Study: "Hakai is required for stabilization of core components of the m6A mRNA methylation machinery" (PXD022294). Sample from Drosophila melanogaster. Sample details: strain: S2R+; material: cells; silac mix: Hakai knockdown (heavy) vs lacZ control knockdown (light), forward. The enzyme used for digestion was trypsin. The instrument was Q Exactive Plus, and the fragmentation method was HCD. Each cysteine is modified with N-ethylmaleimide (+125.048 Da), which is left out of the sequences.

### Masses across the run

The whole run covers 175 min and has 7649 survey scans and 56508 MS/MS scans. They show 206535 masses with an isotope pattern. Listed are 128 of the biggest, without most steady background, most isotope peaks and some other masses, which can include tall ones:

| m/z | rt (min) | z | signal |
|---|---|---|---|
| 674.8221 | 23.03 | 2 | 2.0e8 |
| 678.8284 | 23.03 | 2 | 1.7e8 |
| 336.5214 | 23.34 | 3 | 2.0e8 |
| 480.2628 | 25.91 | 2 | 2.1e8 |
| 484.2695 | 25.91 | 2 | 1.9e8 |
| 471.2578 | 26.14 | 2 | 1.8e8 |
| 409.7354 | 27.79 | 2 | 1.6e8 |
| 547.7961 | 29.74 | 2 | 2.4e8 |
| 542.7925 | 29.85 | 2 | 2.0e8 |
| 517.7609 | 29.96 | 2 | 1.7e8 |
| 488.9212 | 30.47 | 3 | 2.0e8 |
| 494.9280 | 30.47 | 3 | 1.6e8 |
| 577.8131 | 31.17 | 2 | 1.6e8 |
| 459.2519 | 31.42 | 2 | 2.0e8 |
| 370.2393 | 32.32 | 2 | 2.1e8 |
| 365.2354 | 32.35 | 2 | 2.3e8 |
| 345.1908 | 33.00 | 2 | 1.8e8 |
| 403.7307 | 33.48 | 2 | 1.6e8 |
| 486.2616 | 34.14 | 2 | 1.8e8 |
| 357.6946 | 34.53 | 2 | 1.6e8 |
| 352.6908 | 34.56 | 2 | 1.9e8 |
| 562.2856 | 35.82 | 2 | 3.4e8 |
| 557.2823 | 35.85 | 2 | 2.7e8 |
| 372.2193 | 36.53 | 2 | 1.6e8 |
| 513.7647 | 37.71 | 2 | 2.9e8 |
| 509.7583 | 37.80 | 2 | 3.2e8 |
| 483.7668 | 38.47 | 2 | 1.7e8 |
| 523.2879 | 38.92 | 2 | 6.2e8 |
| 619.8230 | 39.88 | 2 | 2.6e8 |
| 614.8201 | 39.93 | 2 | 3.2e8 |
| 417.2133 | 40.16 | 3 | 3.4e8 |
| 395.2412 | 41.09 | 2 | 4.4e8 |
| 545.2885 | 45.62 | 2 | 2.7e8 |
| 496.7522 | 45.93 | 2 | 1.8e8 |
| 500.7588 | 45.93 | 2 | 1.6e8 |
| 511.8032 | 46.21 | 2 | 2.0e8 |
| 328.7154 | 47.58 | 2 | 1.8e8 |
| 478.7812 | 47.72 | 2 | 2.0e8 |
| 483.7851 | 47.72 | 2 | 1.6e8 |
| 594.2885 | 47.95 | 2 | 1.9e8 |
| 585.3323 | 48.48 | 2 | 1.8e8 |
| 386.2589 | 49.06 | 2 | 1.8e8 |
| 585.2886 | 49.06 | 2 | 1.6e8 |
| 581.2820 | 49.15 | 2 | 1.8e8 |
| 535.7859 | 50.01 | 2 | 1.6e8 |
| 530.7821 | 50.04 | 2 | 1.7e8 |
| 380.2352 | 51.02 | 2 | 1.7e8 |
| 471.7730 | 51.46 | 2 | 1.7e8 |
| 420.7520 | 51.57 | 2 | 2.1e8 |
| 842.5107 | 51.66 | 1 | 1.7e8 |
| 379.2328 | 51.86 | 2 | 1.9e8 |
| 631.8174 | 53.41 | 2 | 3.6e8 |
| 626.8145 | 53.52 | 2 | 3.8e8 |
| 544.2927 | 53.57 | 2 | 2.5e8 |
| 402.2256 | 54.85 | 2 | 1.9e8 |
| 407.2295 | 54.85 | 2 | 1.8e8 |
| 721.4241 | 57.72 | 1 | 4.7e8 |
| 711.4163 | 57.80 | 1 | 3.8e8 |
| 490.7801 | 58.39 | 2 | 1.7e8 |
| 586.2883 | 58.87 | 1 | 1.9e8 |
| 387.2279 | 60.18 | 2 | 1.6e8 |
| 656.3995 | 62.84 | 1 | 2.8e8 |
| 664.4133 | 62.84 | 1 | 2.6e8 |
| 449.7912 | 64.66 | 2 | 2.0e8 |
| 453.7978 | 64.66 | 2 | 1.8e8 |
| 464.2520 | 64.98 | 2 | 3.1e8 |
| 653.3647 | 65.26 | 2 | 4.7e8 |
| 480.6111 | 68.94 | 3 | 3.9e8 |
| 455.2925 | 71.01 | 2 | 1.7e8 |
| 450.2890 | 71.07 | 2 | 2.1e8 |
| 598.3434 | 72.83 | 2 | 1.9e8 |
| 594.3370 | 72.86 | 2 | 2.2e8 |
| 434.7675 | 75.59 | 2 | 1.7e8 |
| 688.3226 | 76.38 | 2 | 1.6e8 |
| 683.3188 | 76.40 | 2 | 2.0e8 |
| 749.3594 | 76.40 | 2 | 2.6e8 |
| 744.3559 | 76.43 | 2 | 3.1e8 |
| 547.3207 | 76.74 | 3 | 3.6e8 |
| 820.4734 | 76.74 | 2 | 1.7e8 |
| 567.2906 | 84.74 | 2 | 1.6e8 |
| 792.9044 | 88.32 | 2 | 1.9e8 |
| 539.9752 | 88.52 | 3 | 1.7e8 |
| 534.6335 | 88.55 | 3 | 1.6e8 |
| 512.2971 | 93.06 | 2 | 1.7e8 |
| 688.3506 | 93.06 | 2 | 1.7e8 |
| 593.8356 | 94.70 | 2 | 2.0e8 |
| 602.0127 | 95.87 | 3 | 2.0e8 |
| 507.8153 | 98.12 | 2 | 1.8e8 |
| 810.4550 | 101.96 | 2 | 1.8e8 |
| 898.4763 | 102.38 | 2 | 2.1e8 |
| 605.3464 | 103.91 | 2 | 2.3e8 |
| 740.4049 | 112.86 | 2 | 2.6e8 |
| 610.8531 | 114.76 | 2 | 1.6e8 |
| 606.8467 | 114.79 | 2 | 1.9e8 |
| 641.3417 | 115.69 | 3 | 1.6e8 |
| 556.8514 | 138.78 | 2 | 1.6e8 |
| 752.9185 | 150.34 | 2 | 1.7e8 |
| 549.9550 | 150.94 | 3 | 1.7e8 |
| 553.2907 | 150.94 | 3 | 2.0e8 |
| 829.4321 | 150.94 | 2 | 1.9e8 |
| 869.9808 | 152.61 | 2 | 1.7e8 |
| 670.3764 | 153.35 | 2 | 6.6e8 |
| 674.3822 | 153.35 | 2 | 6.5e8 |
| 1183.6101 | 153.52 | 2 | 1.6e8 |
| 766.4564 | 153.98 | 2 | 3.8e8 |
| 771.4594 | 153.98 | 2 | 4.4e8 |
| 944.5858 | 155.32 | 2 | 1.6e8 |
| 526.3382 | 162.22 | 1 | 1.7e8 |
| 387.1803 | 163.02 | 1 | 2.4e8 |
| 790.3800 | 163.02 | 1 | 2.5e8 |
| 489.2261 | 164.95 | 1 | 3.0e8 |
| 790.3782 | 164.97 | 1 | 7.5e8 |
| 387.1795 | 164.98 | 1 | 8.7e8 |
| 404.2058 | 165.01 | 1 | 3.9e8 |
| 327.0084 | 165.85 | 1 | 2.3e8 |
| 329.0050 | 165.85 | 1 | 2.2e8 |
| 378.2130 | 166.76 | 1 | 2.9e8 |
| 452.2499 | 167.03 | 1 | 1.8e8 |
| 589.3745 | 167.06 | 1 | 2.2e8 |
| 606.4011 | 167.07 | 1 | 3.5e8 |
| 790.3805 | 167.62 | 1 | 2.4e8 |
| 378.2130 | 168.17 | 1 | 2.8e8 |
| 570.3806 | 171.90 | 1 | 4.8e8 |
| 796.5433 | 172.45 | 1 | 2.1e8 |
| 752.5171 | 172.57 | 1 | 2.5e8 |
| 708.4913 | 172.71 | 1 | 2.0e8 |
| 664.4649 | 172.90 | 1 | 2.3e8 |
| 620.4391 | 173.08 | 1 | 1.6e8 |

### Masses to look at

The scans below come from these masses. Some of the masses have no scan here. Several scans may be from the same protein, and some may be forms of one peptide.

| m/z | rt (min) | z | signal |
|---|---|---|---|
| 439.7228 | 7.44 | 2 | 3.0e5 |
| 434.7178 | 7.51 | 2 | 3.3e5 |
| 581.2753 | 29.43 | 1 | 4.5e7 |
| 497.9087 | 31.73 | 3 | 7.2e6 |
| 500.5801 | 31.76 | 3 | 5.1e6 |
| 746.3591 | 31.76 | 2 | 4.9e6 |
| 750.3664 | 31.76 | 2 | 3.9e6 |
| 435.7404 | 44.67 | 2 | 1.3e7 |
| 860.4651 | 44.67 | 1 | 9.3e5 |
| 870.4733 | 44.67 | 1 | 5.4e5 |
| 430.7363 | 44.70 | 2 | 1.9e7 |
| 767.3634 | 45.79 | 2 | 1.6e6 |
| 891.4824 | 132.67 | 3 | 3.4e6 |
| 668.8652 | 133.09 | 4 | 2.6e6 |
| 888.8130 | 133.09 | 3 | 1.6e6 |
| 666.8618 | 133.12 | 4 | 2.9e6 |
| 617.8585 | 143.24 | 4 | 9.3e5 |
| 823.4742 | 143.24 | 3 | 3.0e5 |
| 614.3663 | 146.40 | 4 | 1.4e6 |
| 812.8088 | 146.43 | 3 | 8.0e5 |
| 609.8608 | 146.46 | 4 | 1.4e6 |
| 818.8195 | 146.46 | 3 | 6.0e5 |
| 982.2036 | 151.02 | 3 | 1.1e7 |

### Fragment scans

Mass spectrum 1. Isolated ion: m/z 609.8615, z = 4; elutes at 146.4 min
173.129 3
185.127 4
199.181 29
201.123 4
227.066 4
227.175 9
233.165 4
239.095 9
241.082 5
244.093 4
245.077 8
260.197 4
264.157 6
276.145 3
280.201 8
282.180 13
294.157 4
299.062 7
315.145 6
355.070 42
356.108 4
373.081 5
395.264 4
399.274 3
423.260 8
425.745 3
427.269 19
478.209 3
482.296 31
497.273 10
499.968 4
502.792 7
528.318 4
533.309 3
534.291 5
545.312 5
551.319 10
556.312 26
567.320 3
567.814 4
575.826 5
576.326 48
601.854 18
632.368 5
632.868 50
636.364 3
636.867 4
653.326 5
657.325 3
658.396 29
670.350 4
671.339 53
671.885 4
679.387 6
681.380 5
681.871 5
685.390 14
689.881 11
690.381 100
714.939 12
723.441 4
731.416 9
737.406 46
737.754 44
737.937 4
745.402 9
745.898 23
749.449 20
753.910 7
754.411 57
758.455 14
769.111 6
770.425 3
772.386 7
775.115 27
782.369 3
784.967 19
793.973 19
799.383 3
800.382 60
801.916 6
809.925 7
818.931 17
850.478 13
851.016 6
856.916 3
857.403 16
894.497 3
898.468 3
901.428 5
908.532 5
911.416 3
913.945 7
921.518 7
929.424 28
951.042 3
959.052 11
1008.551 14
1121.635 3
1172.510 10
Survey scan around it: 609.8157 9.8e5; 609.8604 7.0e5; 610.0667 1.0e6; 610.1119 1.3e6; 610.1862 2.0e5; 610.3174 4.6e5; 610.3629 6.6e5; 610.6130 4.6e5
Peptide: LLGVHTQTRPVIISALWQYIK
Assignment confidence: confident
Source protein: Brahma-associated protein of 60 kDa (Bap60, Q9VYG2)
Ion assignments: {"y2 +IK": 260.20, "y3 +Y": 423.26, "y4 +Q": 551.32, "y7 +ALW": 921.52, "y8 +S": 1008.55, "y9 +I": 1121.64, "y15(2+)": 908.53, "y16(2+) +T": 959.05, "y17(3+) +H": 685.39, "y20(3+) +LGV": 775.12, "b2 +LL": 227.18, "b8": 850.48, "b8(2+)": 425.75, "b11(2+) +RPV": 601.85, "b12(2+) +I": 658.40, "b13(2+) +I": 714.94, "b14(2+) +S": 758.46, "b15(2+) +A": 793.97, "y4-H2O": 533.31, "y4-NH3": 534.29, "b7-H2O": 731.42, "b14-H2O(2+)": 749.45, "b15-H2O(2+)": 784.97, "a2": 199.18, "internal GVH": 294.16, "internal WQY": 478.21}

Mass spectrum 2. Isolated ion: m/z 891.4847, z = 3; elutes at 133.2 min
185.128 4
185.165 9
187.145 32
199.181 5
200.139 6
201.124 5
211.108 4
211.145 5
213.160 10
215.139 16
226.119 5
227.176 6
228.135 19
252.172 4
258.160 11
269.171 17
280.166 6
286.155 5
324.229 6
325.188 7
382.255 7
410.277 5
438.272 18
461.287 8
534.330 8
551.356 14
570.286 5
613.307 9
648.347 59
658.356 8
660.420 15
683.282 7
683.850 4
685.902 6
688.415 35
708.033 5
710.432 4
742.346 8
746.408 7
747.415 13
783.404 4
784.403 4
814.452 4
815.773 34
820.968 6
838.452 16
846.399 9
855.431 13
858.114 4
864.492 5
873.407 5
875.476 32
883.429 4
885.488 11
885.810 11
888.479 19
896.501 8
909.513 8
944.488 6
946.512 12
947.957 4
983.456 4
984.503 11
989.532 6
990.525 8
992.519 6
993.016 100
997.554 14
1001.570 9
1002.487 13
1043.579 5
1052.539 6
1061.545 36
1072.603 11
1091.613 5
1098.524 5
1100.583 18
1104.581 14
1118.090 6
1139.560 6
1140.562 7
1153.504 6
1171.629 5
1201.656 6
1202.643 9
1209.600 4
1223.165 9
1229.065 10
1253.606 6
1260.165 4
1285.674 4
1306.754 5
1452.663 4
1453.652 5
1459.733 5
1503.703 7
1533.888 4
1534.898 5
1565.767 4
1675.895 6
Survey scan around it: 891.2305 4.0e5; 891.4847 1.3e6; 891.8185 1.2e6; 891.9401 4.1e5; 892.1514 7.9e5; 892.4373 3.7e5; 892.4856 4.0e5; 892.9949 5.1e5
Peptide: LNPLLHPPDPIVINHFIESGAENK[+8.0142]
Assignment confidence: confident
Source protein: Brahma-associated protein of 60 kDa (Bap60, Q9VYG2)
Ion assignments: {"y2 +NK[+8.0142]": 269.17, "y6": 613.31, "y7 +E": 742.35, "y8 +I": 855.43, "y10 +HF": 1139.56, "y10(2+)": 570.29, "y11 +N": 1253.61, "y12(2+) +I": 683.85, "y15 +PIV": 1675.90, "y15(2+)": 838.45, "y17(2+) +PD": 944.49, "y18(2+) +P": 993.02, "y19(2+) +H": 1061.55, "y20(2+) +L": 1118.09, "y22(2+) +PL": 1223.17, "y22(3+)": 815.77, "b2 +LN": 228.14, "b3 +P": 325.19, "b4 +L": 438.27, "b5 +L": 551.36, "b6 +H": 688.42, "b9 +PPD": 997.55, "b12 +PIV": 1306.75, "b13(2+) +I": 710.43, "b14 +N": 1533.89, "b16(2+) +HF": 909.51, "b22(2+)": 1202.64, "y19-H2O(2+)": 1052.54, "b2-NH3": 211.11, "b5-NH3": 534.33, "a2": 200.14, "a4": 410.28, "a6": 660.42, "precursor-H2O(3+)": 885.49, "precursor-NH3(3+)": 885.81, "internal IV-CO": 185.17, "internal LL-CO": 199.18, "internal PL": 211.15, "internal IV": 213.16, "internal LL": 227.18, "internal PLL": 324.23, "internal PLLH": 461.29, "y10 13C": 1140.56, "b14 13C": 1534.90}

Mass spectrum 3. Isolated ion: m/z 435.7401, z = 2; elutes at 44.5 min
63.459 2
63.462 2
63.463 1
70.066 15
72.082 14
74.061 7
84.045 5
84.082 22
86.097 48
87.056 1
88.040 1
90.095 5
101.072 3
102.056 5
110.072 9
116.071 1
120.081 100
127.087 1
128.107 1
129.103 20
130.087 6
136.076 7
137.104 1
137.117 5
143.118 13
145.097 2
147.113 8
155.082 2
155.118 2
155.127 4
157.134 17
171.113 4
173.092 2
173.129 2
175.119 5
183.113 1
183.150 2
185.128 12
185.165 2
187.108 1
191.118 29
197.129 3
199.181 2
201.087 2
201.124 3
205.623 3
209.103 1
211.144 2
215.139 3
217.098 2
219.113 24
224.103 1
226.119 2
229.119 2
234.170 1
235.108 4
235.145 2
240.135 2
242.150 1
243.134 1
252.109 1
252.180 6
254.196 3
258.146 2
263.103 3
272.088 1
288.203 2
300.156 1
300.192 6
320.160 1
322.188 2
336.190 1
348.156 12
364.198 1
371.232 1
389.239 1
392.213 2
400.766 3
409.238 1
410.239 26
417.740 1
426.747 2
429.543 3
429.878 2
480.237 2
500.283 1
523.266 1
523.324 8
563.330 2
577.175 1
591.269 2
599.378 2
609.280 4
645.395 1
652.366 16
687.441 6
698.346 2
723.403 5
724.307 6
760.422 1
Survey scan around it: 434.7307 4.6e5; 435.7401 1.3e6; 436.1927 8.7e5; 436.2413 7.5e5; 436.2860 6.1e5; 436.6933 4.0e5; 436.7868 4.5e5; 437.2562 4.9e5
Peptide: FAEIPQR[+10.0083]
Assignment confidence: probable
Source protein: Brahma-associated protein of 60 kDa (Bap60, Q9VYG2)
Ion assignments: {"y1 +R[+10.0083]": 185.13, "y3 +PQ": 410.24, "y4 +I": 523.32, "y5 +E": 652.37, "y6 +A": 723.40, "b2 +FA": 219.11, "b3 +E": 348.16, "a2": 191.12, "a3": 320.16, "internal AE-CO": 173.09, "internal IP-CO": 183.15, "internal AE": 201.09, "internal IP": 211.14, "internal EI-CO": 215.14, "internal PQ": 226.12, "internal EI": 243.13, "Imm-P": 70.07, "Imm-E-H2O": 84.05, "Imm-L/I": 86.10, "Imm-Q": 101.07, "Imm-E": 102.06, "Imm-F": 120.08}

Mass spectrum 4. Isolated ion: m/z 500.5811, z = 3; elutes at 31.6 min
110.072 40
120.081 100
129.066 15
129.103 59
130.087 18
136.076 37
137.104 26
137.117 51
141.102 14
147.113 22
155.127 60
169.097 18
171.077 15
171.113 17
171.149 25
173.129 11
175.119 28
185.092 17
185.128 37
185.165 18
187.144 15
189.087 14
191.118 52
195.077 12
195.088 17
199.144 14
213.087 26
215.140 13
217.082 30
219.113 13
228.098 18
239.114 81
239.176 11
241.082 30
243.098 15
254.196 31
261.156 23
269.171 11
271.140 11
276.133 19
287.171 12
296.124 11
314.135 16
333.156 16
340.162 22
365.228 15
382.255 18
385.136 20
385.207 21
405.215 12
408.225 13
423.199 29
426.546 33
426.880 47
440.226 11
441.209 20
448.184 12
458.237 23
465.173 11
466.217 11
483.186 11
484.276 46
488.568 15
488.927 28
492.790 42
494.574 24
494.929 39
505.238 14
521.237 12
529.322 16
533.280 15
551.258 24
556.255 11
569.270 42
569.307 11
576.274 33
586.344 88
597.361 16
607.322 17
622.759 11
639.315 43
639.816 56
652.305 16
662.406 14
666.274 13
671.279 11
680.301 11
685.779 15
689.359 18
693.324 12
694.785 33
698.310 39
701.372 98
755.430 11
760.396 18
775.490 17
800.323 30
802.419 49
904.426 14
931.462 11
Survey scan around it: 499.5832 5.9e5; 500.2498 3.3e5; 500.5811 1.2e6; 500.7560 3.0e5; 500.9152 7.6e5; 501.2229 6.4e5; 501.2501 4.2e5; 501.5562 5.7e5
Peptide: THTTQETDGFQVK[+8.0142]
Assignment confidence: confident
Source protein: Brahma-associated protein of 60 kDa (Bap60, Q9VYG2)
Ion assignments: {"y1 +K[+8.0142]": 155.13, "y2 +V": 254.20, "y3 +Q": 382.26, "y4 +F": 529.32, "y5 +G": 586.34, "y6 +D": 701.37, "y7 +T": 802.42, "y8 +E": 931.46, "b2 +TH": 239.11, "b3 +T": 340.16, "b4 +T": 441.21, "b5 +Q": 569.27, "b6 +E": 698.31, "y1-H2O": 137.12, "y3-NH3": 365.23, "b4-H2O": 423.20, "b5-H2O": 551.26, "b5-H2O(2+)": 276.13, "b6-H2O": 680.30, "precursor-H2O(3+)": 494.57, "internal GFQ": 333.16, "internal DGFQ": 448.18, "Imm-H": 110.07, "Imm-F": 120.08}

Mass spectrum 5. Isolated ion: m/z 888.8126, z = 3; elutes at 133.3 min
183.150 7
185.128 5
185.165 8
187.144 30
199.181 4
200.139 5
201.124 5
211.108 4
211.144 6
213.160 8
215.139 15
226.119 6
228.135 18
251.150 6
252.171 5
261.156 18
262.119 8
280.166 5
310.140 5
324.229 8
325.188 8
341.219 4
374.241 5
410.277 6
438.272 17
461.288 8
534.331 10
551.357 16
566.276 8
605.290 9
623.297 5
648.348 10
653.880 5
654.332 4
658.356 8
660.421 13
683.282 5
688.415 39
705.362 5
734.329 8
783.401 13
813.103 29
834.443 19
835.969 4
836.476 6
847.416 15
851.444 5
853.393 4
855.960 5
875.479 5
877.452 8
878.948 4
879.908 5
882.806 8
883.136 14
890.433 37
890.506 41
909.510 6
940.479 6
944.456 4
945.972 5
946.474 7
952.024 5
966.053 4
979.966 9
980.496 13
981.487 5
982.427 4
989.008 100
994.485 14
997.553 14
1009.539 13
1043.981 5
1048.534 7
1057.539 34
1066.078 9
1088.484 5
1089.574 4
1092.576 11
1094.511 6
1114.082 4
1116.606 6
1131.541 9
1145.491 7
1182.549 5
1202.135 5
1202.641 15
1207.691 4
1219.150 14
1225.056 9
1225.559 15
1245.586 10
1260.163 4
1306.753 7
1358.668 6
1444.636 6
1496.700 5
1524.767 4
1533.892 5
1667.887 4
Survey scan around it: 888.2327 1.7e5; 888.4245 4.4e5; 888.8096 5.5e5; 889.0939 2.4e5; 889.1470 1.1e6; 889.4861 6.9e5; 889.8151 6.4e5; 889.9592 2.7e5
Against scan 2, this peptide measures about 8.02 Da lighter. The peaks in common include scan 2's b4, b5, b6, b9, b12, b14, b16(2+) and b22(2+). Moved by the same mass: that scan's y2 to 261.16, y6 to 605.29, y7 to 734.33, y8 to 847.42, y10 to 1131.54.
Peptide: LNPLLHPPDPIVINHFIESGAENK
Assignment confidence: confident
Source protein: Brahma-associated protein of 60 kDa (Bap60, Q9VYG2)
Ion assignments: {"y2 +NK": 261.16, "y6": 605.29, "y7 +E": 734.33, "y8 +I": 847.42, "y9 +F": 994.49, "y10 +H": 1131.54, "y10(2+)": 566.28, "y11 +N": 1245.59, "y11(2+)": 623.30, "y12 +I": 1358.67, "y15 +PIV": 1667.89, "y15(2+)": 834.44, "y17(2+) +PD": 940.48, "y18(2+) +P": 989.01, "y19(2+) +H": 1057.54, "y20(2+) +L": 1114.08, "y22(2+) +PL": 1219.15, "y22(3+)": 813.10, "b2 +LN": 228.14, "b3 +P": 325.19, "b4 +L": 438.27, "b5 +L": 551.36, "b6 +H": 688.42, "b9 +PPD": 997.55, "b11 +PI": 1207.69, "b12 +V": 1306.75, "b12(2+)": 653.88, "b14 +IN": 1533.89, "b15(2+) +H": 835.97, "b16(2+) +F": 909.51, "b17(2+) +I": 966.05, "b22(2+)": 1202.64, "y18-NH3(2+)": 980.50, "y19-H2O(2+)": 1048.53, "b2-NH3": 211.11, "b5-NH3": 534.33, "a2": 200.14, "a4": 410.28, "a6": 660.42, "precursor-H2O(3+)": 882.81, "precursor-NH3(3+)": 883.14, "internal PL-CO": 183.15, "internal IV-CO": 185.17, "internal PL": 211.14, "internal IV": 213.16, "internal LH": 251.15, "internal PPD": 310.14, "internal PLL": 324.23, "internal PLLH": 461.29, "b15(2+) 13C": 836.48}

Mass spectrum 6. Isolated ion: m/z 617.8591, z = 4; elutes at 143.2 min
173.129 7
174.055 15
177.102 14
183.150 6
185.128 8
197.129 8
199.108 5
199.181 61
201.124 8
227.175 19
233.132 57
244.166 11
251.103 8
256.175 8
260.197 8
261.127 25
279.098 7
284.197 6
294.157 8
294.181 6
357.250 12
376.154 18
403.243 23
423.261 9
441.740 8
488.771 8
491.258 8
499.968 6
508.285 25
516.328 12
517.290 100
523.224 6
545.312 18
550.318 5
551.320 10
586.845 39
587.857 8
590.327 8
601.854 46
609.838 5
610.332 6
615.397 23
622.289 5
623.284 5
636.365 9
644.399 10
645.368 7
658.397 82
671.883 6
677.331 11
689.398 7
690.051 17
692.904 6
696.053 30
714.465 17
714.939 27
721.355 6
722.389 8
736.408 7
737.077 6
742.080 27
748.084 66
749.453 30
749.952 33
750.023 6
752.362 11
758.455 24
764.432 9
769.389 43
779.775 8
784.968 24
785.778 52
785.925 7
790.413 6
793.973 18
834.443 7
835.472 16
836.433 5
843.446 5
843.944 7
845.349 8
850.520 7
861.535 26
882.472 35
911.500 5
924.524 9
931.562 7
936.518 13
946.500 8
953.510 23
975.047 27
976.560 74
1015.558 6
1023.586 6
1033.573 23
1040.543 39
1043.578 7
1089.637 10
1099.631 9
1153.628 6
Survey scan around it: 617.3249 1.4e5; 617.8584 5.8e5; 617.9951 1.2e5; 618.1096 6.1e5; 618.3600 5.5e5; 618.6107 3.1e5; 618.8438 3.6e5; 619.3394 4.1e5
Against scan 1, the neutral mass is about 31.99 Da heavier. Recurring here: scan 1's b11(2+), b12(2+), b13(2+), b14(2+), b15(2+), y2, y3 and y4. Shifted by that mass, divided by the ion's charge: scan 1's y7 to 953.51, y8 to 1040.54, y9 to 1153.63, y15(2+) to 924.52, y16(2+) to 975.05.
Peptide: LLGVHTQTRPVIISALW[+31.9898]QYIK
Assignment confidence: probable
Source protein: Brahma-associated protein of 60 kDa (Bap60, Q9VYG2)
Ion assignments: {"y2 +IK": 260.20, "y3 +Y": 423.26, "y4 +Q": 551.32, "y5 +W[+31.9898]": 769.39, "y6 +L": 882.47, "y6(2+)": 441.74, "y7 +A": 953.51, "y8 +S": 1040.54, "y9 +I": 1153.63, "y15(2+)": 924.52, "y16(2+) +T": 975.05, "y17(2+) +H": 1043.58, "y17(3+)": 696.05, "y19(3+) +GV": 748.08, "y20(3+) +L": 785.78, "b2 +LL": 227.18, "b3 +G": 284.20, "b11(2+)": 601.85, "b12(2+) +I": 658.40, "b13(2+) +I": 714.94, "b14(2+) +S": 758.46, "b15(2+) +A": 793.97, "b16(2+) +L": 850.52, "b18(2+) +W[+31.9898]Q": 1023.59, "b19(3+) +Y": 737.08, "y5-NH3": 752.36, "b14-H2O(2+)": 749.45, "b15-H2O(2+)": 784.97, "a2": 199.18, "internal IS-CO": 173.13, "internal AL": 185.13, "internal PV": 197.13, "internal IS": 201.12, "internal GVH": 294.16, "internal LW[+31.9898]QY": 623.28, "b14-H2O(2+) 13C": 749.95}

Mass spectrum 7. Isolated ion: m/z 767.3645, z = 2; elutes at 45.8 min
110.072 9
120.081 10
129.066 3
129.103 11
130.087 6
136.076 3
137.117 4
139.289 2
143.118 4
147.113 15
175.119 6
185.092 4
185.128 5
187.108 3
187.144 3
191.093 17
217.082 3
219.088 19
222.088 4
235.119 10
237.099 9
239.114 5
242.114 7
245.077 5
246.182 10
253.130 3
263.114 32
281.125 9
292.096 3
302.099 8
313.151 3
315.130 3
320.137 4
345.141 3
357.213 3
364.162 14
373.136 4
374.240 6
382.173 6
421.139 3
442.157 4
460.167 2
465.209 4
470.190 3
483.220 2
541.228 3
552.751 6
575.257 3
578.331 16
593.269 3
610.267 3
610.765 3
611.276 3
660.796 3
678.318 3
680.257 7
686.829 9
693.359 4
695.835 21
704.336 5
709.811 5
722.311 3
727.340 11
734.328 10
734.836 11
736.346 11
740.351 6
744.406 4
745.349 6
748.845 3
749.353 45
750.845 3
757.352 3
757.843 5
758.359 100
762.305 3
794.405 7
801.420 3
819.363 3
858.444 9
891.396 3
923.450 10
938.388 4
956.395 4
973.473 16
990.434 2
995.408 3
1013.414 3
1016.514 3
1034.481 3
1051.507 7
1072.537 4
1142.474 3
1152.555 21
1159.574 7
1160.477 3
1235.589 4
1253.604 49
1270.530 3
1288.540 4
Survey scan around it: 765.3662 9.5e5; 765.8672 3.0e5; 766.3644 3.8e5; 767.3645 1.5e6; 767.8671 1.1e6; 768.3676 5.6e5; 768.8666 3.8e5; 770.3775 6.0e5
Peptide: [+42.0106]-THTTQETDGFQVK
Assignment confidence: probable
Source protein: Brahma-associated protein of 60 kDa (Bap60, Q9VYG2)
Ion assignments: {"y1 +K": 147.11, "y2 +V": 246.18, "y3 +Q": 374.24, "y5 +GF": 578.33, "y6 +D": 693.36, "y7 +T": 794.41, "y8 +E": 923.45, "y9 +Q": 1051.51, "y10 +T": 1152.56, "y11 +T": 1253.60, "y12(2+) +H": 695.84, "b2 +[+42.0106]-TH": 281.13, "b3 +T": 382.17, "b4 +T": 483.22, "b5 +Q": 611.28, "b8 +ETD": 956.40, "b9 +G": 1013.41, "b10 +F": 1160.48, "b11 +Q": 1288.54, "y1-H2O": 129.10, "y1-NH3": 130.09, "y3-NH3": 357.21, "y9-NH3": 1034.48, "y11-H2O": 1235.59, "y12-H2O(2+)": 686.83, "b2-H2O": 263.11, "b3-H2O": 364.16, "b4-H2O": 465.21, "b5-H2O": 593.27, "b6-H2O": 722.31, "b8-H2O": 938.39, "b8-NH3(2+)": 470.19, "b9-H2O": 995.41, "b10-H2O": 1142.47, "b11-H2O": 1270.53, "a2": 253.13, "precursor-H2O(2+)": 758.36, "internal TD": 217.08, "internal HT": 239.11, "Imm-H": 110.07, "Imm-F": 120.08}

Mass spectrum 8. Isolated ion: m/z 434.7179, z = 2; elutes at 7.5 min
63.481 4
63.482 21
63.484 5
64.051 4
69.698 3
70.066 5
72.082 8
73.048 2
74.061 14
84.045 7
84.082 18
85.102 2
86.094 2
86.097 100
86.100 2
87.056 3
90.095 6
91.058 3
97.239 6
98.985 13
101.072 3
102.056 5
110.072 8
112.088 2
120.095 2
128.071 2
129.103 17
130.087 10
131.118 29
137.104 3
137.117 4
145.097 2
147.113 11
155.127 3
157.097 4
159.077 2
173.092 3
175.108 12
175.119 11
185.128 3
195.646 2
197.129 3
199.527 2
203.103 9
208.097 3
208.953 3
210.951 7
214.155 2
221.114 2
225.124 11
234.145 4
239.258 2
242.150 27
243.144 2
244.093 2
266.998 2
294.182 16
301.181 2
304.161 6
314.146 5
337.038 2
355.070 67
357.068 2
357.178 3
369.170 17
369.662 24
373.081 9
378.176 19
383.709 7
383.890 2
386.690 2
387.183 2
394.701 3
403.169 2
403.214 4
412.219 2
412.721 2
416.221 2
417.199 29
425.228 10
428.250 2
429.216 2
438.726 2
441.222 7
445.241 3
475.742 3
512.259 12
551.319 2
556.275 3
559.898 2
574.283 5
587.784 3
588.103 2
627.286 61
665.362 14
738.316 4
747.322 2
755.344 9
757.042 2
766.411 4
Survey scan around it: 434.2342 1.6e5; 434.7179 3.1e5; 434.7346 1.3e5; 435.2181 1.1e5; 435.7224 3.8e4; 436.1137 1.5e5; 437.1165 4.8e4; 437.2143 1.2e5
Peptide: LQDAHER
Assignment confidence: probable
Source protein: Brahma-associated protein of 60 kDa (Bap60, Q9VYG2)
Ion assignments: {"y1 +R": 175.12, "y2 +E": 304.16, "y3 +H": 441.22, "y4 +A": 512.26, "y5 +D": 627.29, "y5(2+)": 314.15, "y6 +Q": 755.34, "y6(2+)": 378.18, "b2 +LQ": 242.15, "b3 +D": 357.18, "y6-NH3": 738.32, "y6-H2O(2+)": 369.17, "y6-NH3(2+)": 369.66, "b2-NH3": 225.12, "a2": 214.16, "Imm-E-H2O": 84.05, "Imm-L/I": 86.10, "Imm-Q": 101.07, "Imm-E": 102.06, "Imm-H": 110.07, "Imm-R-NH3": 112.09}
Probably mixed in: TTNKEFK (2+), giving y1 147.11, b2 203.10, y2 294.18, b4 445.24, y4 551.32, b5 574.28, y5 665.36, y6 766.41

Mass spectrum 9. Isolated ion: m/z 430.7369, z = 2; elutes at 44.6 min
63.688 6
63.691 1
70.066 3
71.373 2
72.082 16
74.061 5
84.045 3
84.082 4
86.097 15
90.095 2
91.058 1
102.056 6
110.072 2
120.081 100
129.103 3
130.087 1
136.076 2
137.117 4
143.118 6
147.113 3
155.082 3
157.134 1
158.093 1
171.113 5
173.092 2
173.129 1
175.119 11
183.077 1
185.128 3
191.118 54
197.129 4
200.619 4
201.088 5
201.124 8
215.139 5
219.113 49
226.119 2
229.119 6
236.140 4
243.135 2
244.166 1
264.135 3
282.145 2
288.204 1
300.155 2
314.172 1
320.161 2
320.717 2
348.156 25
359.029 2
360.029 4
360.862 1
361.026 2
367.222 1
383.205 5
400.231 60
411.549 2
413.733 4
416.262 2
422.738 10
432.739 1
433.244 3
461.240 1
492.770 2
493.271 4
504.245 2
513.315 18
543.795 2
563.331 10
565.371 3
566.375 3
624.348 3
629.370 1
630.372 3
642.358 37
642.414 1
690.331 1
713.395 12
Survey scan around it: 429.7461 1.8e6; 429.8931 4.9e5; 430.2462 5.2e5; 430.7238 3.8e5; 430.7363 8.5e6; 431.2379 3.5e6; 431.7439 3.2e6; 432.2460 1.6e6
Against scan 3, this peptide measures about 10.01 Da lighter. The peaks in common include scan 3's b2 and b3. Shifted by that mass: that scan's y1 to 175.12, y3 to 400.23, y4 to 513.32, y5 to 642.36, y6 to 713.40.
Peptide: FAEIPQR
Assignment confidence: confident
Source protein: Brahma-associated protein of 60 kDa (Bap60, Q9VYG2)
Ion assignments: {"y1 +R": 175.12, "y3 +PQ": 400.23, "y4 +I": 513.32, "y5 +E": 642.36, "y6 +A": 713.40, "b2 +FA": 219.11, "b3 +E": 348.16, "b4 +I": 461.24, "y1-NH3": 158.09, "y3-NH3": 383.21, "y5-H2O": 624.35, "a2": 191.12, "a3": 320.16, "a4": 433.24, "internal AE-CO": 173.09, "internal AE-H2O": 183.08, "internal AE": 201.09, "internal EI-CO": 215.14, "internal PQ": 226.12, "internal EI": 243.14, "internal AEI": 314.17, "Imm-P": 70.07, "Imm-E-H2O": 84.05, "Imm-L/I": 86.10, "Imm-E": 102.06, "Imm-F": 120.08}

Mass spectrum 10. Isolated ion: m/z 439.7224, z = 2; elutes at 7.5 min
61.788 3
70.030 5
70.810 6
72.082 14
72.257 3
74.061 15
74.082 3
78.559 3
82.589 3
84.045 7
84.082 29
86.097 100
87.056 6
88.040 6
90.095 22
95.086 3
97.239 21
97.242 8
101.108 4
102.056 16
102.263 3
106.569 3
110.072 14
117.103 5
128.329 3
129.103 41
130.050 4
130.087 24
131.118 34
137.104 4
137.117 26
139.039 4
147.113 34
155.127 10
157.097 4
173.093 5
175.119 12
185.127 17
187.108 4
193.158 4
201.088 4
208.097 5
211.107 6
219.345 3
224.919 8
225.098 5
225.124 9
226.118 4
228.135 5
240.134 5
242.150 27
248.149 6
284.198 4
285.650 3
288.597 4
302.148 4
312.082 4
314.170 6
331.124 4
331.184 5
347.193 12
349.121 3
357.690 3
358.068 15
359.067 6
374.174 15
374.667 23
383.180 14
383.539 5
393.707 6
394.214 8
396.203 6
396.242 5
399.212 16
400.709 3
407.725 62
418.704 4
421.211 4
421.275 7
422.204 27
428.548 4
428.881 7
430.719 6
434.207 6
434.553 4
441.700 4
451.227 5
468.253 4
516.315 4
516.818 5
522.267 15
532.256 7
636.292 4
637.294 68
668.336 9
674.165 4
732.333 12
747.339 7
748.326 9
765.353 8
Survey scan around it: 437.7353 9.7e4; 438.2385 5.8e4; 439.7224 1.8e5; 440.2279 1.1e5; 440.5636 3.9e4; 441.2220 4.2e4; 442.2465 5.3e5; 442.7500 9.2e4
Relative to scan 8, this peptide measures about 10.01 Da heavier. Recurring here: scan 8's b2. Shifted by that mass: that scan's y1 to 185.13, y2 to 314.17, y3 to 451.23, y4 to 522.27, y5 to 637.29.
Peptide: LQDAHER[+10.0083]
Assignment confidence: confident
Source protein: Brahma-associated protein of 60 kDa (Bap60, Q9VYG2)
Ion assignments: {"y1 +R[+10.0083]": 185.13, "y2 +E": 314.17, "y3 +H": 451.23, "y4 +A": 522.27, "y5 +D": 637.29, "y6 +Q": 765.35, "y6(2+)": 383.18, "b2 +LQ": 242.15, "y3-NH3": 434.21, "y6-H2O": 747.34, "y6-NH3": 748.33, "y6-H2O(2+)": 374.17, "y6-NH3(2+)": 374.67, "b2-NH3": 225.12, "precursor-H2O(2+)": 430.72, "Imm-E-H2O": 84.05, "Imm-L/I": 86.10, "Imm-D": 88.04, "Imm-E": 102.06, "Imm-H": 110.07}

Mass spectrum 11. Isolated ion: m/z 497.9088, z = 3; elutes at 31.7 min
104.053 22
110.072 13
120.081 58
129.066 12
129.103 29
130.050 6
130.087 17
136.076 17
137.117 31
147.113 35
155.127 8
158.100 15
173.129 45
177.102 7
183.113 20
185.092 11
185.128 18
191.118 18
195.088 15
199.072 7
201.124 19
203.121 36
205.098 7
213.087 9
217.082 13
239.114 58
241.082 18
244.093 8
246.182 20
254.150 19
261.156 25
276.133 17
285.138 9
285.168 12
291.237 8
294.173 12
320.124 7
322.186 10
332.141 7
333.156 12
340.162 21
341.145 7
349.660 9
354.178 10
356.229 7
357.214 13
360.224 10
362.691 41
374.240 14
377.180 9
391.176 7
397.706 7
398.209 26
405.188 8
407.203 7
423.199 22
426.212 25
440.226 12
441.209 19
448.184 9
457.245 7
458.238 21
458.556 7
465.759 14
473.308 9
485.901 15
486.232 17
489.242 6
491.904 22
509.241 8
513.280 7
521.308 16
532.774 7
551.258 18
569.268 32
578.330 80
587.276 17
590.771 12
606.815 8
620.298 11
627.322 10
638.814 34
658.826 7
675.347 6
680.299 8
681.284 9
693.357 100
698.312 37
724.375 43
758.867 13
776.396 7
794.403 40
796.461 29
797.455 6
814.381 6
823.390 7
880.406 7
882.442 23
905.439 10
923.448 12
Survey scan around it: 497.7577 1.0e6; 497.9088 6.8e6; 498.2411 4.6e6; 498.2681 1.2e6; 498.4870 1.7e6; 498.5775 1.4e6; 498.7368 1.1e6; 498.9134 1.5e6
Relative to scan 4, this peptide measures about 8.02 Da lighter. Recurring here: scan 4's b2, b3, b4, b5 and b6. Moved by the same mass: that scan's y1 to 147.11, y2 to 246.18, y3 to 374.24, y4 to 521.31, y5 to 578.33.
Peptide: THTTQETDGFQVK
Assignment confidence: confident
Source protein: Brahma-associated protein of 60 kDa (Bap60, Q9VYG2)
Ion assignments: {"y1 +K": 147.11, "y2 +V": 246.18, "y3 +Q": 374.24, "y4 +F": 521.31, "y4(2+)": 261.16, "y5 +G": 578.33, "y6 +D": 693.36, "y7 +T": 794.40, "y7(2+)": 397.71, "y8 +E": 923.45, "b2 +TH": 239.11, "b3 +T": 340.16, "b4 +T": 441.21, "b5 +Q": 569.27, "b5(2+)": 285.14, "b6 +E": 698.31, "b6(2+)": 349.66, "y1-H2O": 129.10, "y1-NH3": 130.09, "y3-H2O": 356.23, "y3-NH3": 357.21, "y6-H2O": 675.35, "y7-H2O": 776.40, "y8-H2O": 905.44, "b4-H2O": 423.20, "b5-H2O": 551.26, "b5-H2O(2+)": 276.13, "b6-H2O": 680.30, "b6-NH3": 681.28, "b6-NH3(2+)": 341.15, "b7-H2O(2+)": 391.18, "precursor-H2O(3+)": 491.90, "internal GF-CO": 177.10, "internal TD-H2O": 199.07, "internal GF": 205.10, "internal TD": 217.08, "internal DGF": 320.12, "internal GFQ": 333.16, "internal DGFQ": 448.18, "Imm-H": 110.07, "Imm-F": 120.08}

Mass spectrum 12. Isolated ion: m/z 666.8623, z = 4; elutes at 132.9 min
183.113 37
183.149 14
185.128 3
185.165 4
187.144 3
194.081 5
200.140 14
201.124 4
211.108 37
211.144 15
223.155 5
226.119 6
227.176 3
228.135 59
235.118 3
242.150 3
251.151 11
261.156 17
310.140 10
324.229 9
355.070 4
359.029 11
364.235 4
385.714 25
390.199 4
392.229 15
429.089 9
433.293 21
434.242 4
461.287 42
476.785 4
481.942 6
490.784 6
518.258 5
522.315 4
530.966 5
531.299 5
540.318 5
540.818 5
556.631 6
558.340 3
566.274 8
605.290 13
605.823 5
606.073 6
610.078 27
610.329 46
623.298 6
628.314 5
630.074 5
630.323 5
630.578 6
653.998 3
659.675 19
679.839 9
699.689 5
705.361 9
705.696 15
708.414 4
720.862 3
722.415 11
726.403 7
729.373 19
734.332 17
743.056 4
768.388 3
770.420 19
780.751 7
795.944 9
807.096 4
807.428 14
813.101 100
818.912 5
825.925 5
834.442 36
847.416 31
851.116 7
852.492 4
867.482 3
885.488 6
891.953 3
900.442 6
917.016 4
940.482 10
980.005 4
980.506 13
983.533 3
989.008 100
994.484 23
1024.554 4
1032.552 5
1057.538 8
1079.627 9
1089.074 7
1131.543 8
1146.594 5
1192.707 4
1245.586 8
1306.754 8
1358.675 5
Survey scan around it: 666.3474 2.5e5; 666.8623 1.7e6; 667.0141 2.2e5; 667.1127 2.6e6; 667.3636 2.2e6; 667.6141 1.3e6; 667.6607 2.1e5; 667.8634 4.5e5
The same neutral mass as scan 5, at another charge and at about the same time. Shared peaks include scan 5's y11, y11(2+), y12, y15(2+), y17(2+), y18(2+), y19(2+) and y22(3+).
Peptide: LNPLLHPPDPIVINHFIESGAENK
Assignment confidence: confident
Source protein: Brahma-associated protein of 60 kDa (Bap60, Q9VYG2)
Ion assignments: {"y2 +NK": 261.16, "y3 +E": 390.20, "y5 +GA": 518.26, "y6 +S": 605.29, "y7 +E": 734.33, "y8 +I": 847.42, "y9 +F": 994.48, "y10 +H": 1131.54, "y10(2+)": 566.27, "y11 +N": 1245.59, "y11(2+)": 623.30, "y12 +I": 1358.68, "y12(2+)": 679.84, "y13(2+) +V": 729.37, "y15(2+) +PI": 834.44, "y15(3+)": 556.63, "y16(2+) +D": 891.95, "y17(2+) +P": 940.48, "y18(2+) +P": 989.01, "y18(3+)": 659.68, "y19(2+) +H": 1057.54, "y19(3+)": 705.36, "y20(3+) +L": 743.06, "y21(3+) +L": 780.75, "y22(3+) +P": 813.10, "y22(4+)": 610.08, "y23(3+) +N": 851.12, "b2 +LN": 228.14, "b12": 1306.75, "y13-NH3(2+)": 720.86, "y15-NH3(2+)": 825.93, "y18-H2O(2+)": 980.01, "b2-NH3": 211.11, "a2": 200.14, "internal PL-CO": 183.15, "internal PL": 211.14, "internal LH-CO": 223.16, "internal LL": 227.18, "internal HP": 235.12, "internal LH": 251.15, "internal PPD": 310.14, "internal PLL": 324.23, "internal LLH": 364.24, "internal PLLH": 461.29, "internal PLLHP": 558.34, "y22(4+) 13C": 610.33, "y19(3+) 13C": 705.70}

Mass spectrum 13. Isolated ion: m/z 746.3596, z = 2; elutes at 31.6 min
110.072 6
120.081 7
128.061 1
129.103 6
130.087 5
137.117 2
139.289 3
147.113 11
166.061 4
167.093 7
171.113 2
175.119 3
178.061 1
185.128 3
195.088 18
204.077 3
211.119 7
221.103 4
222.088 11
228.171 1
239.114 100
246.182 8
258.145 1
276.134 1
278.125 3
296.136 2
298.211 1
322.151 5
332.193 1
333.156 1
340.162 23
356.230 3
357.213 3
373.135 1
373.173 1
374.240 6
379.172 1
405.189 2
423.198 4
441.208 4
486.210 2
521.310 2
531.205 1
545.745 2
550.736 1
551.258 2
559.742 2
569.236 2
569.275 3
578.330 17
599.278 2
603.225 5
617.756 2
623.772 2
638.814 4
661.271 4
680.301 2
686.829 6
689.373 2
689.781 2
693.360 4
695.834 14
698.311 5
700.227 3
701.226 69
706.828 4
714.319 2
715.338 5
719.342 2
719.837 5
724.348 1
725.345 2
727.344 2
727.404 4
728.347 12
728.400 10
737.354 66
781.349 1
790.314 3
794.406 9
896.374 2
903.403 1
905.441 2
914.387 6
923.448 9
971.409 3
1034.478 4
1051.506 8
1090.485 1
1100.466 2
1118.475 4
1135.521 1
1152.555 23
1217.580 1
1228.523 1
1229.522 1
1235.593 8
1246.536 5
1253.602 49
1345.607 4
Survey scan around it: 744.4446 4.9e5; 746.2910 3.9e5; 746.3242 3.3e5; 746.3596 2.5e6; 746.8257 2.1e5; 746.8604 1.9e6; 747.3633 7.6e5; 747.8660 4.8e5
The same neutral mass as scan 11, at another charge and at about the same time. Recurring here: scan 11's y1, y2, y3, y4, y5, y6, y7 and y8.
Peptide: THTTQETDGFQVK
Assignment confidence: confident
Source protein: Brahma-associated protein of 60 kDa (Bap60, Q9VYG2)
Ion assignments: {"y1 +K": 147.11, "y2 +V": 246.18, "y3 +Q": 374.24, "y4 +F": 521.31, "y5 +G": 578.33, "y6 +D": 693.36, "y7 +T": 794.41, "y8 +E": 923.45, "y9 +Q": 1051.51, "y10 +T": 1152.56, "y11 +T": 1253.60, "y12(2+) +H": 695.83, "b2 +TH": 239.11, "b3 +T": 340.16, "b4 +T": 441.21, "b5 +Q": 569.28, "b6 +E": 698.31, "b8 +TD": 914.39, "b9 +G": 971.41, "b9(2+)": 486.21, "b10 +F": 1118.48, "b10(2+)": 559.74, "b11 +Q": 1246.54, "b11(2+)": 623.77, "b12 +V": 1345.61, "y1-H2O": 129.10, "y1-NH3": 130.09, "y2-H2O": 228.17, "y3-H2O": 356.23, "y3-NH3": 357.21, "y8-H2O": 905.44, "y9-NH3": 1034.48, "y10-NH3": 1135.52, "y11-H2O": 1235.59, "y12-H2O(2+)": 686.83, "b2-H2O": 221.10, "b3-H2O": 322.15, "b4-H2O": 423.20, "b5-H2O": 551.26, "b6-H2O": 680.30, "b7-H2O": 781.35, "b8-H2O": 896.37, "b10-H2O": 1100.47, "b10-H2O(2+)": 550.74, "b11-H2O": 1228.52, "a2": 211.12, "a10": 1090.49, "precursor-H2O(2+)": 737.35, "internal FQ": 276.13, "internal GFQ": 333.16, "Imm-H": 110.07, "Imm-F": 120.08, "b11-H2O 13C": 1229.52}

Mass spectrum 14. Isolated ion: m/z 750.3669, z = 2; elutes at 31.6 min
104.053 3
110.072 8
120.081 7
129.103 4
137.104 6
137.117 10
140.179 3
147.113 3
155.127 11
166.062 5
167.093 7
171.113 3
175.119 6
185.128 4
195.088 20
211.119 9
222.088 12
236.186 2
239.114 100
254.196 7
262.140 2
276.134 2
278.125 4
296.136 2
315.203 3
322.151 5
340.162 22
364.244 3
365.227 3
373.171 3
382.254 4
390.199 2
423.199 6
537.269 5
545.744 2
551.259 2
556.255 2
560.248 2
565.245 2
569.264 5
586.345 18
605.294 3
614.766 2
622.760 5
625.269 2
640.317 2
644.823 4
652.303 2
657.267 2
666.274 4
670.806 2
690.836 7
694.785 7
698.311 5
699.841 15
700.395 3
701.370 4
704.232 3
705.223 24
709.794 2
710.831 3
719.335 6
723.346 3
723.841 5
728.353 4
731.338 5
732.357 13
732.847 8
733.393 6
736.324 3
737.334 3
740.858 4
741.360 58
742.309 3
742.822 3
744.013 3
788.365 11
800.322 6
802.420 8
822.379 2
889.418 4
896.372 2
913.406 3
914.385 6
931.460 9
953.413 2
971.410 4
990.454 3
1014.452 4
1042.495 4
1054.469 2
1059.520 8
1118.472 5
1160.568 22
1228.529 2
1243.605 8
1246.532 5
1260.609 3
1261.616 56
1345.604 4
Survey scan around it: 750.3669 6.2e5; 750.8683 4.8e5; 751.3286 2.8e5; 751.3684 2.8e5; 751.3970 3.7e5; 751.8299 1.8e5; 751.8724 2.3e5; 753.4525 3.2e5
The same neutral mass as scan 4, at another charge and at about the same time. The peaks in common include scan 4's b6, y1, y2, y3, y5, y6, y7 and y8.
Peptide: THTTQETDGFQVK[+8.0142]
Assignment confidence: confident
Source protein: Brahma-associated protein of 60 kDa (Bap60, Q9VYG2)
Ion assignments: {"y1 +K[+8.0142]": 155.13, "y2 +V": 254.20, "y3 +Q": 382.25, "y5 +GF": 586.35, "y6 +D": 701.37, "y7 +T": 802.42, "y8 +E": 931.46, "y9 +Q": 1059.52, "y10 +T": 1160.57, "y11 +T": 1261.62, "y12(2+) +H": 699.84, "b2 +TH": 239.11, "b3 +T": 340.16, "b5 +TQ": 569.26, "b6 +E": 698.31, "b8 +TD": 914.39, "b9 +G": 971.41, "b10 +F": 1118.47, "b11 +Q": 1246.53, "b12 +V": 1345.60, "y1-H2O": 137.12, "y2-H2O": 236.19, "y3-H2O": 364.24, "y3-NH3": 365.23, "y9-NH3": 1042.50, "y11-H2O": 1243.61, "y12-H2O(2+)": 690.84, "b3-H2O": 322.15, "b4-H2O": 423.20, "b5-H2O": 551.26, "b8-H2O": 896.37, "b11-H2O": 1228.53, "b11-H2O(2+)": 614.77, "a2": 211.12, "precursor-H2O(2+)": 741.36, "internal FQ": 276.13, "Imm-H": 110.07, "Imm-F": 120.08}

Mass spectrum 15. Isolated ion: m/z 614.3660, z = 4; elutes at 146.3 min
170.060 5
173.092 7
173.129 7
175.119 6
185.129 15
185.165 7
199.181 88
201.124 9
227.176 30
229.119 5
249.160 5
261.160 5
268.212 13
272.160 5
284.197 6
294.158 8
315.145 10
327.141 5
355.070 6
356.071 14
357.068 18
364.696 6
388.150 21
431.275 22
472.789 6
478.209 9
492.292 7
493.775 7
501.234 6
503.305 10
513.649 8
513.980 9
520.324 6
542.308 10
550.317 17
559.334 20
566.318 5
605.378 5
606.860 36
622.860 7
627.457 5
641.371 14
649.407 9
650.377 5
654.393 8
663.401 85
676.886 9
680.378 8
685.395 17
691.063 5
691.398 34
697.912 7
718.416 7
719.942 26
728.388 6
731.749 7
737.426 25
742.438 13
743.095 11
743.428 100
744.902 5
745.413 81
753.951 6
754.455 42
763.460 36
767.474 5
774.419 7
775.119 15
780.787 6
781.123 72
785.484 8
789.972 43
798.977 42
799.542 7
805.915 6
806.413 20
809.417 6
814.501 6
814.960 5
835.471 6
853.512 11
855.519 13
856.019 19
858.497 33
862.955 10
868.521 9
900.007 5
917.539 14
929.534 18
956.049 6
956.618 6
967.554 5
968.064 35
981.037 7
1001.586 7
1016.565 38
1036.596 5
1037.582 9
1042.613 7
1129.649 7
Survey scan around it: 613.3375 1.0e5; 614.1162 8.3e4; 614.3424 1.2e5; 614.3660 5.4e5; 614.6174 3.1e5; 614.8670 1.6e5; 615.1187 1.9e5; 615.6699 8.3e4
Compared with scan 1, the neutral mass is about 18.02 Da heavier. The peaks in common include scan 1's b2. Moved by the same mass, divided by the ion's charge: that scan's y15(2+) to 917.54, y16(2+) to 968.06, y17(3+) to 691.40, y20(3+) to 781.12.
Peptide: LLGVHTQTR[+10.0083]PVIISALWQYIK[+8.0142]
Assignment confidence: confident
Source protein: Brahma-associated protein of 60 kDa (Bap60, Q9VYG2)
Ion assignments: {"y2 +IK[+8.0142]": 268.21, "y3 +Y": 431.28, "y4 +Q": 559.33, "y5 +W": 745.41, "y6 +L": 858.50, "y7 +A": 929.53, "y8 +S": 1016.57, "y9 +I": 1129.65, "y14(2+)": 853.51, "y15(2+) +Q": 917.54, "y16(2+) +T": 968.06, "y17(2+) +H": 1036.60, "y17(3+)": 691.40, "y19(3+) +GV": 743.43, "y20(3+) +L": 781.12, "b2 +LL": 227.18, "b3 +G": 284.20, "b5 +VH": 520.32, "b11(2+)": 606.86, "b12(2+) +I": 663.40, "b13(2+) +I": 719.94, "b14(2+) +S": 763.46, "b15(2+) +A": 798.98, "b16(2+) +L": 855.52, "y4-NH3": 542.31, "y5-NH3": 728.39, "y5-NH3(2+)": 364.70, "b12-H2O(2+)": 654.39, "b14-H2O(2+)": 754.46, "b15-H2O(2+)": 789.97, "a2": 199.18, "internal IS-CO": 173.13, "internal AL": 185.13, "internal IS": 201.12, "internal ISA": 272.16, "internal GVH": 294.16, "internal WQ": 315.15, "internal WQY": 478.21, "b16(2+) 13C": 856.02}

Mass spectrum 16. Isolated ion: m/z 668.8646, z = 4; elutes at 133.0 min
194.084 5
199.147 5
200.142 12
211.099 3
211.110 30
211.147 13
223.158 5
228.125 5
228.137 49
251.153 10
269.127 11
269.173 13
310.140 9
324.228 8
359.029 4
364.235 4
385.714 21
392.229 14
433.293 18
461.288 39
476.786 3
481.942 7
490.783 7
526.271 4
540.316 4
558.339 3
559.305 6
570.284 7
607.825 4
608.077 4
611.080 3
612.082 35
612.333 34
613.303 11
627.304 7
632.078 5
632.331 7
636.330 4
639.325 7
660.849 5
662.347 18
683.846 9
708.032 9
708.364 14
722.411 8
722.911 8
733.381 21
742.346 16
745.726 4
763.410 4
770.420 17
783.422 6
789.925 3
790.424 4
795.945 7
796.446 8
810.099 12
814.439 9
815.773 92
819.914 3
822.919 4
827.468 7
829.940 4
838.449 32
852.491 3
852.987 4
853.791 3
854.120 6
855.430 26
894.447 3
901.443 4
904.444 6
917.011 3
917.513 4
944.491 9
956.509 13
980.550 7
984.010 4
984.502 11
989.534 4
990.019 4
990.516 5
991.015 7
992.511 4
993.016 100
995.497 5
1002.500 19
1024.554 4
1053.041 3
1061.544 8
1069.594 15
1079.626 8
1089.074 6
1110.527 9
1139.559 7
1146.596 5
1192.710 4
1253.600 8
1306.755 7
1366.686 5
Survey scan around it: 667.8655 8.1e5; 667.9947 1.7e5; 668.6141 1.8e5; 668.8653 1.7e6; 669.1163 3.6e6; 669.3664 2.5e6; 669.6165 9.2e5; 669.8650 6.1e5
The same neutral mass as scan 2, in a different charge state and at about the same time. Recurring here: that scan's y10(2+), y11, y12(2+), y15(2+), y17(2+), y18(2+), y19(2+) and y22(3+).
Peptide: LNPLLHPPDPIVINHFIESGAENK[+8.0142]
Assignment confidence: confident
Source protein: Brahma-associated protein of 60 kDa (Bap60, Q9VYG2)
Ion assignments: {"y2 +NK[+8.0142]": 269.17, "y5 +GAE": 526.27, "y6 +S": 613.30, "y7 +E": 742.35, "y8 +I": 855.43, "y9 +F": 1002.50, "y10 +H": 1139.56, "y10(2+)": 570.28, "y11 +N": 1253.60, "y11(2+)": 627.30, "y12 +I": 1366.69, "y12(2+)": 683.85, "y13(2+) +V": 733.38, "y14(2+) +I": 789.93, "y15(2+) +P": 838.45, "y15(3+)": 559.31, "y17(2+) +PD": 944.49, "y18(2+) +P": 993.02, "y18(3+)": 662.35, "y19(2+) +H": 1061.54, "y19(3+)": 708.03, "y20(3+) +L": 745.73, "y21(3+) +L": 783.42, "y22(3+) +P": 815.77, "y22(4+)": 612.08, "y23(3+) +N": 853.79, "b2 +LN": 228.14, "b12": 1306.76, "y15-NH3(2+)": 829.94, "y18-H2O(2+)": 984.01, "y19-NH3(2+)": 1053.04, "b2-NH3": 211.11, "b15-NH3(2+)": 827.47, "a2": 200.14, "internal LH": 251.15, "internal PPD": 310.14, "internal PLL": 324.23, "internal LLH": 364.24, "internal PLLH": 461.29, "internal PLLHP": 558.34, "y22(4+) 13C": 612.33, "y19(3+) 13C": 708.36, "y14(2+) 13C": 790.42, "y23(3+) 13C": 854.12}

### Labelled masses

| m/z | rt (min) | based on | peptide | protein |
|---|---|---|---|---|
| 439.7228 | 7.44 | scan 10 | LQDAHER[+10.0083] | Bap60 |
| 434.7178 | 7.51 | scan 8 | LQDAHER | Bap60 |
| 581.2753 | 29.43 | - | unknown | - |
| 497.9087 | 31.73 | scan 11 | THTTQETDGFQVK | Bap60 |
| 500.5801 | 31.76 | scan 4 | THTTQETDGFQVK[+8.0142] | Bap60 |
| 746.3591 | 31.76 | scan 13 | THTTQETDGFQVK | Bap60 |
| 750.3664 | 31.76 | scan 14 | THTTQETDGFQVK[+8.0142] | Bap60 |
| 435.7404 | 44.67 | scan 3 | FAEIPQR[+10.0083] | Bap60 |
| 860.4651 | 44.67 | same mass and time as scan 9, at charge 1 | FAEIPQR | Bap60 |
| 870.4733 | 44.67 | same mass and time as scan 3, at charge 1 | FAEIPQR[+10.0083] | Bap60 |
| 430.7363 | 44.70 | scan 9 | FAEIPQR | Bap60 |
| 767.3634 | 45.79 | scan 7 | [+42.0106]-THTTQETDGFQVK | Bap60 |
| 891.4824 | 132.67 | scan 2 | LNPLLHPPDPIVINHFIESGAENK[+8.0142] | Bap60 |
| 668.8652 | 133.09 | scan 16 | LNPLLHPPDPIVINHFIESGAENK[+8.0142] | Bap60 |
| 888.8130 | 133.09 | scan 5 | LNPLLHPPDPIVINHFIESGAENK | Bap60 |
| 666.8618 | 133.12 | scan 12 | LNPLLHPPDPIVINHFIESGAENK | Bap60 |
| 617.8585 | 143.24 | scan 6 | LLGVHTQTRPVIISALW[+31.9898]QYIK | Bap60 |
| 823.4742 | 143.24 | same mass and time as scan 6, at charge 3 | LLGVHTQTRPVIISALW[+31.9898]QYIK | Bap60 |
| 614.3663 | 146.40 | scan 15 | LLGVHTQTR[+10.0083]PVIISALWQYIK[+8.0142] | Bap60 |
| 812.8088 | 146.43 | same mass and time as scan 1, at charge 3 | LLGVHTQTRPVIISALWQYIK | Bap60 |
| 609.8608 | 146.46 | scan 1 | LLGVHTQTRPVIISALWQYIK | Bap60 |
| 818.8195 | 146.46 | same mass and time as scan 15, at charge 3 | LLGVHTQTR[+10.0083]PVIISALWQYIK[+8.0142] | Bap60 |
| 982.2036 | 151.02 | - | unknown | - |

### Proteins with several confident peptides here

- Scans 1, 2, 3, 4, 5, 6, 7, 8, 9, 10, 11, 12, 13, 14, 15 and 16: 5 peptides of Brahma-associated protein of 60 kDa (Bap60, Q9VYG2). These scans cover residues 262-274, 305-325, 329-335 and 355-385 of its 515 residues.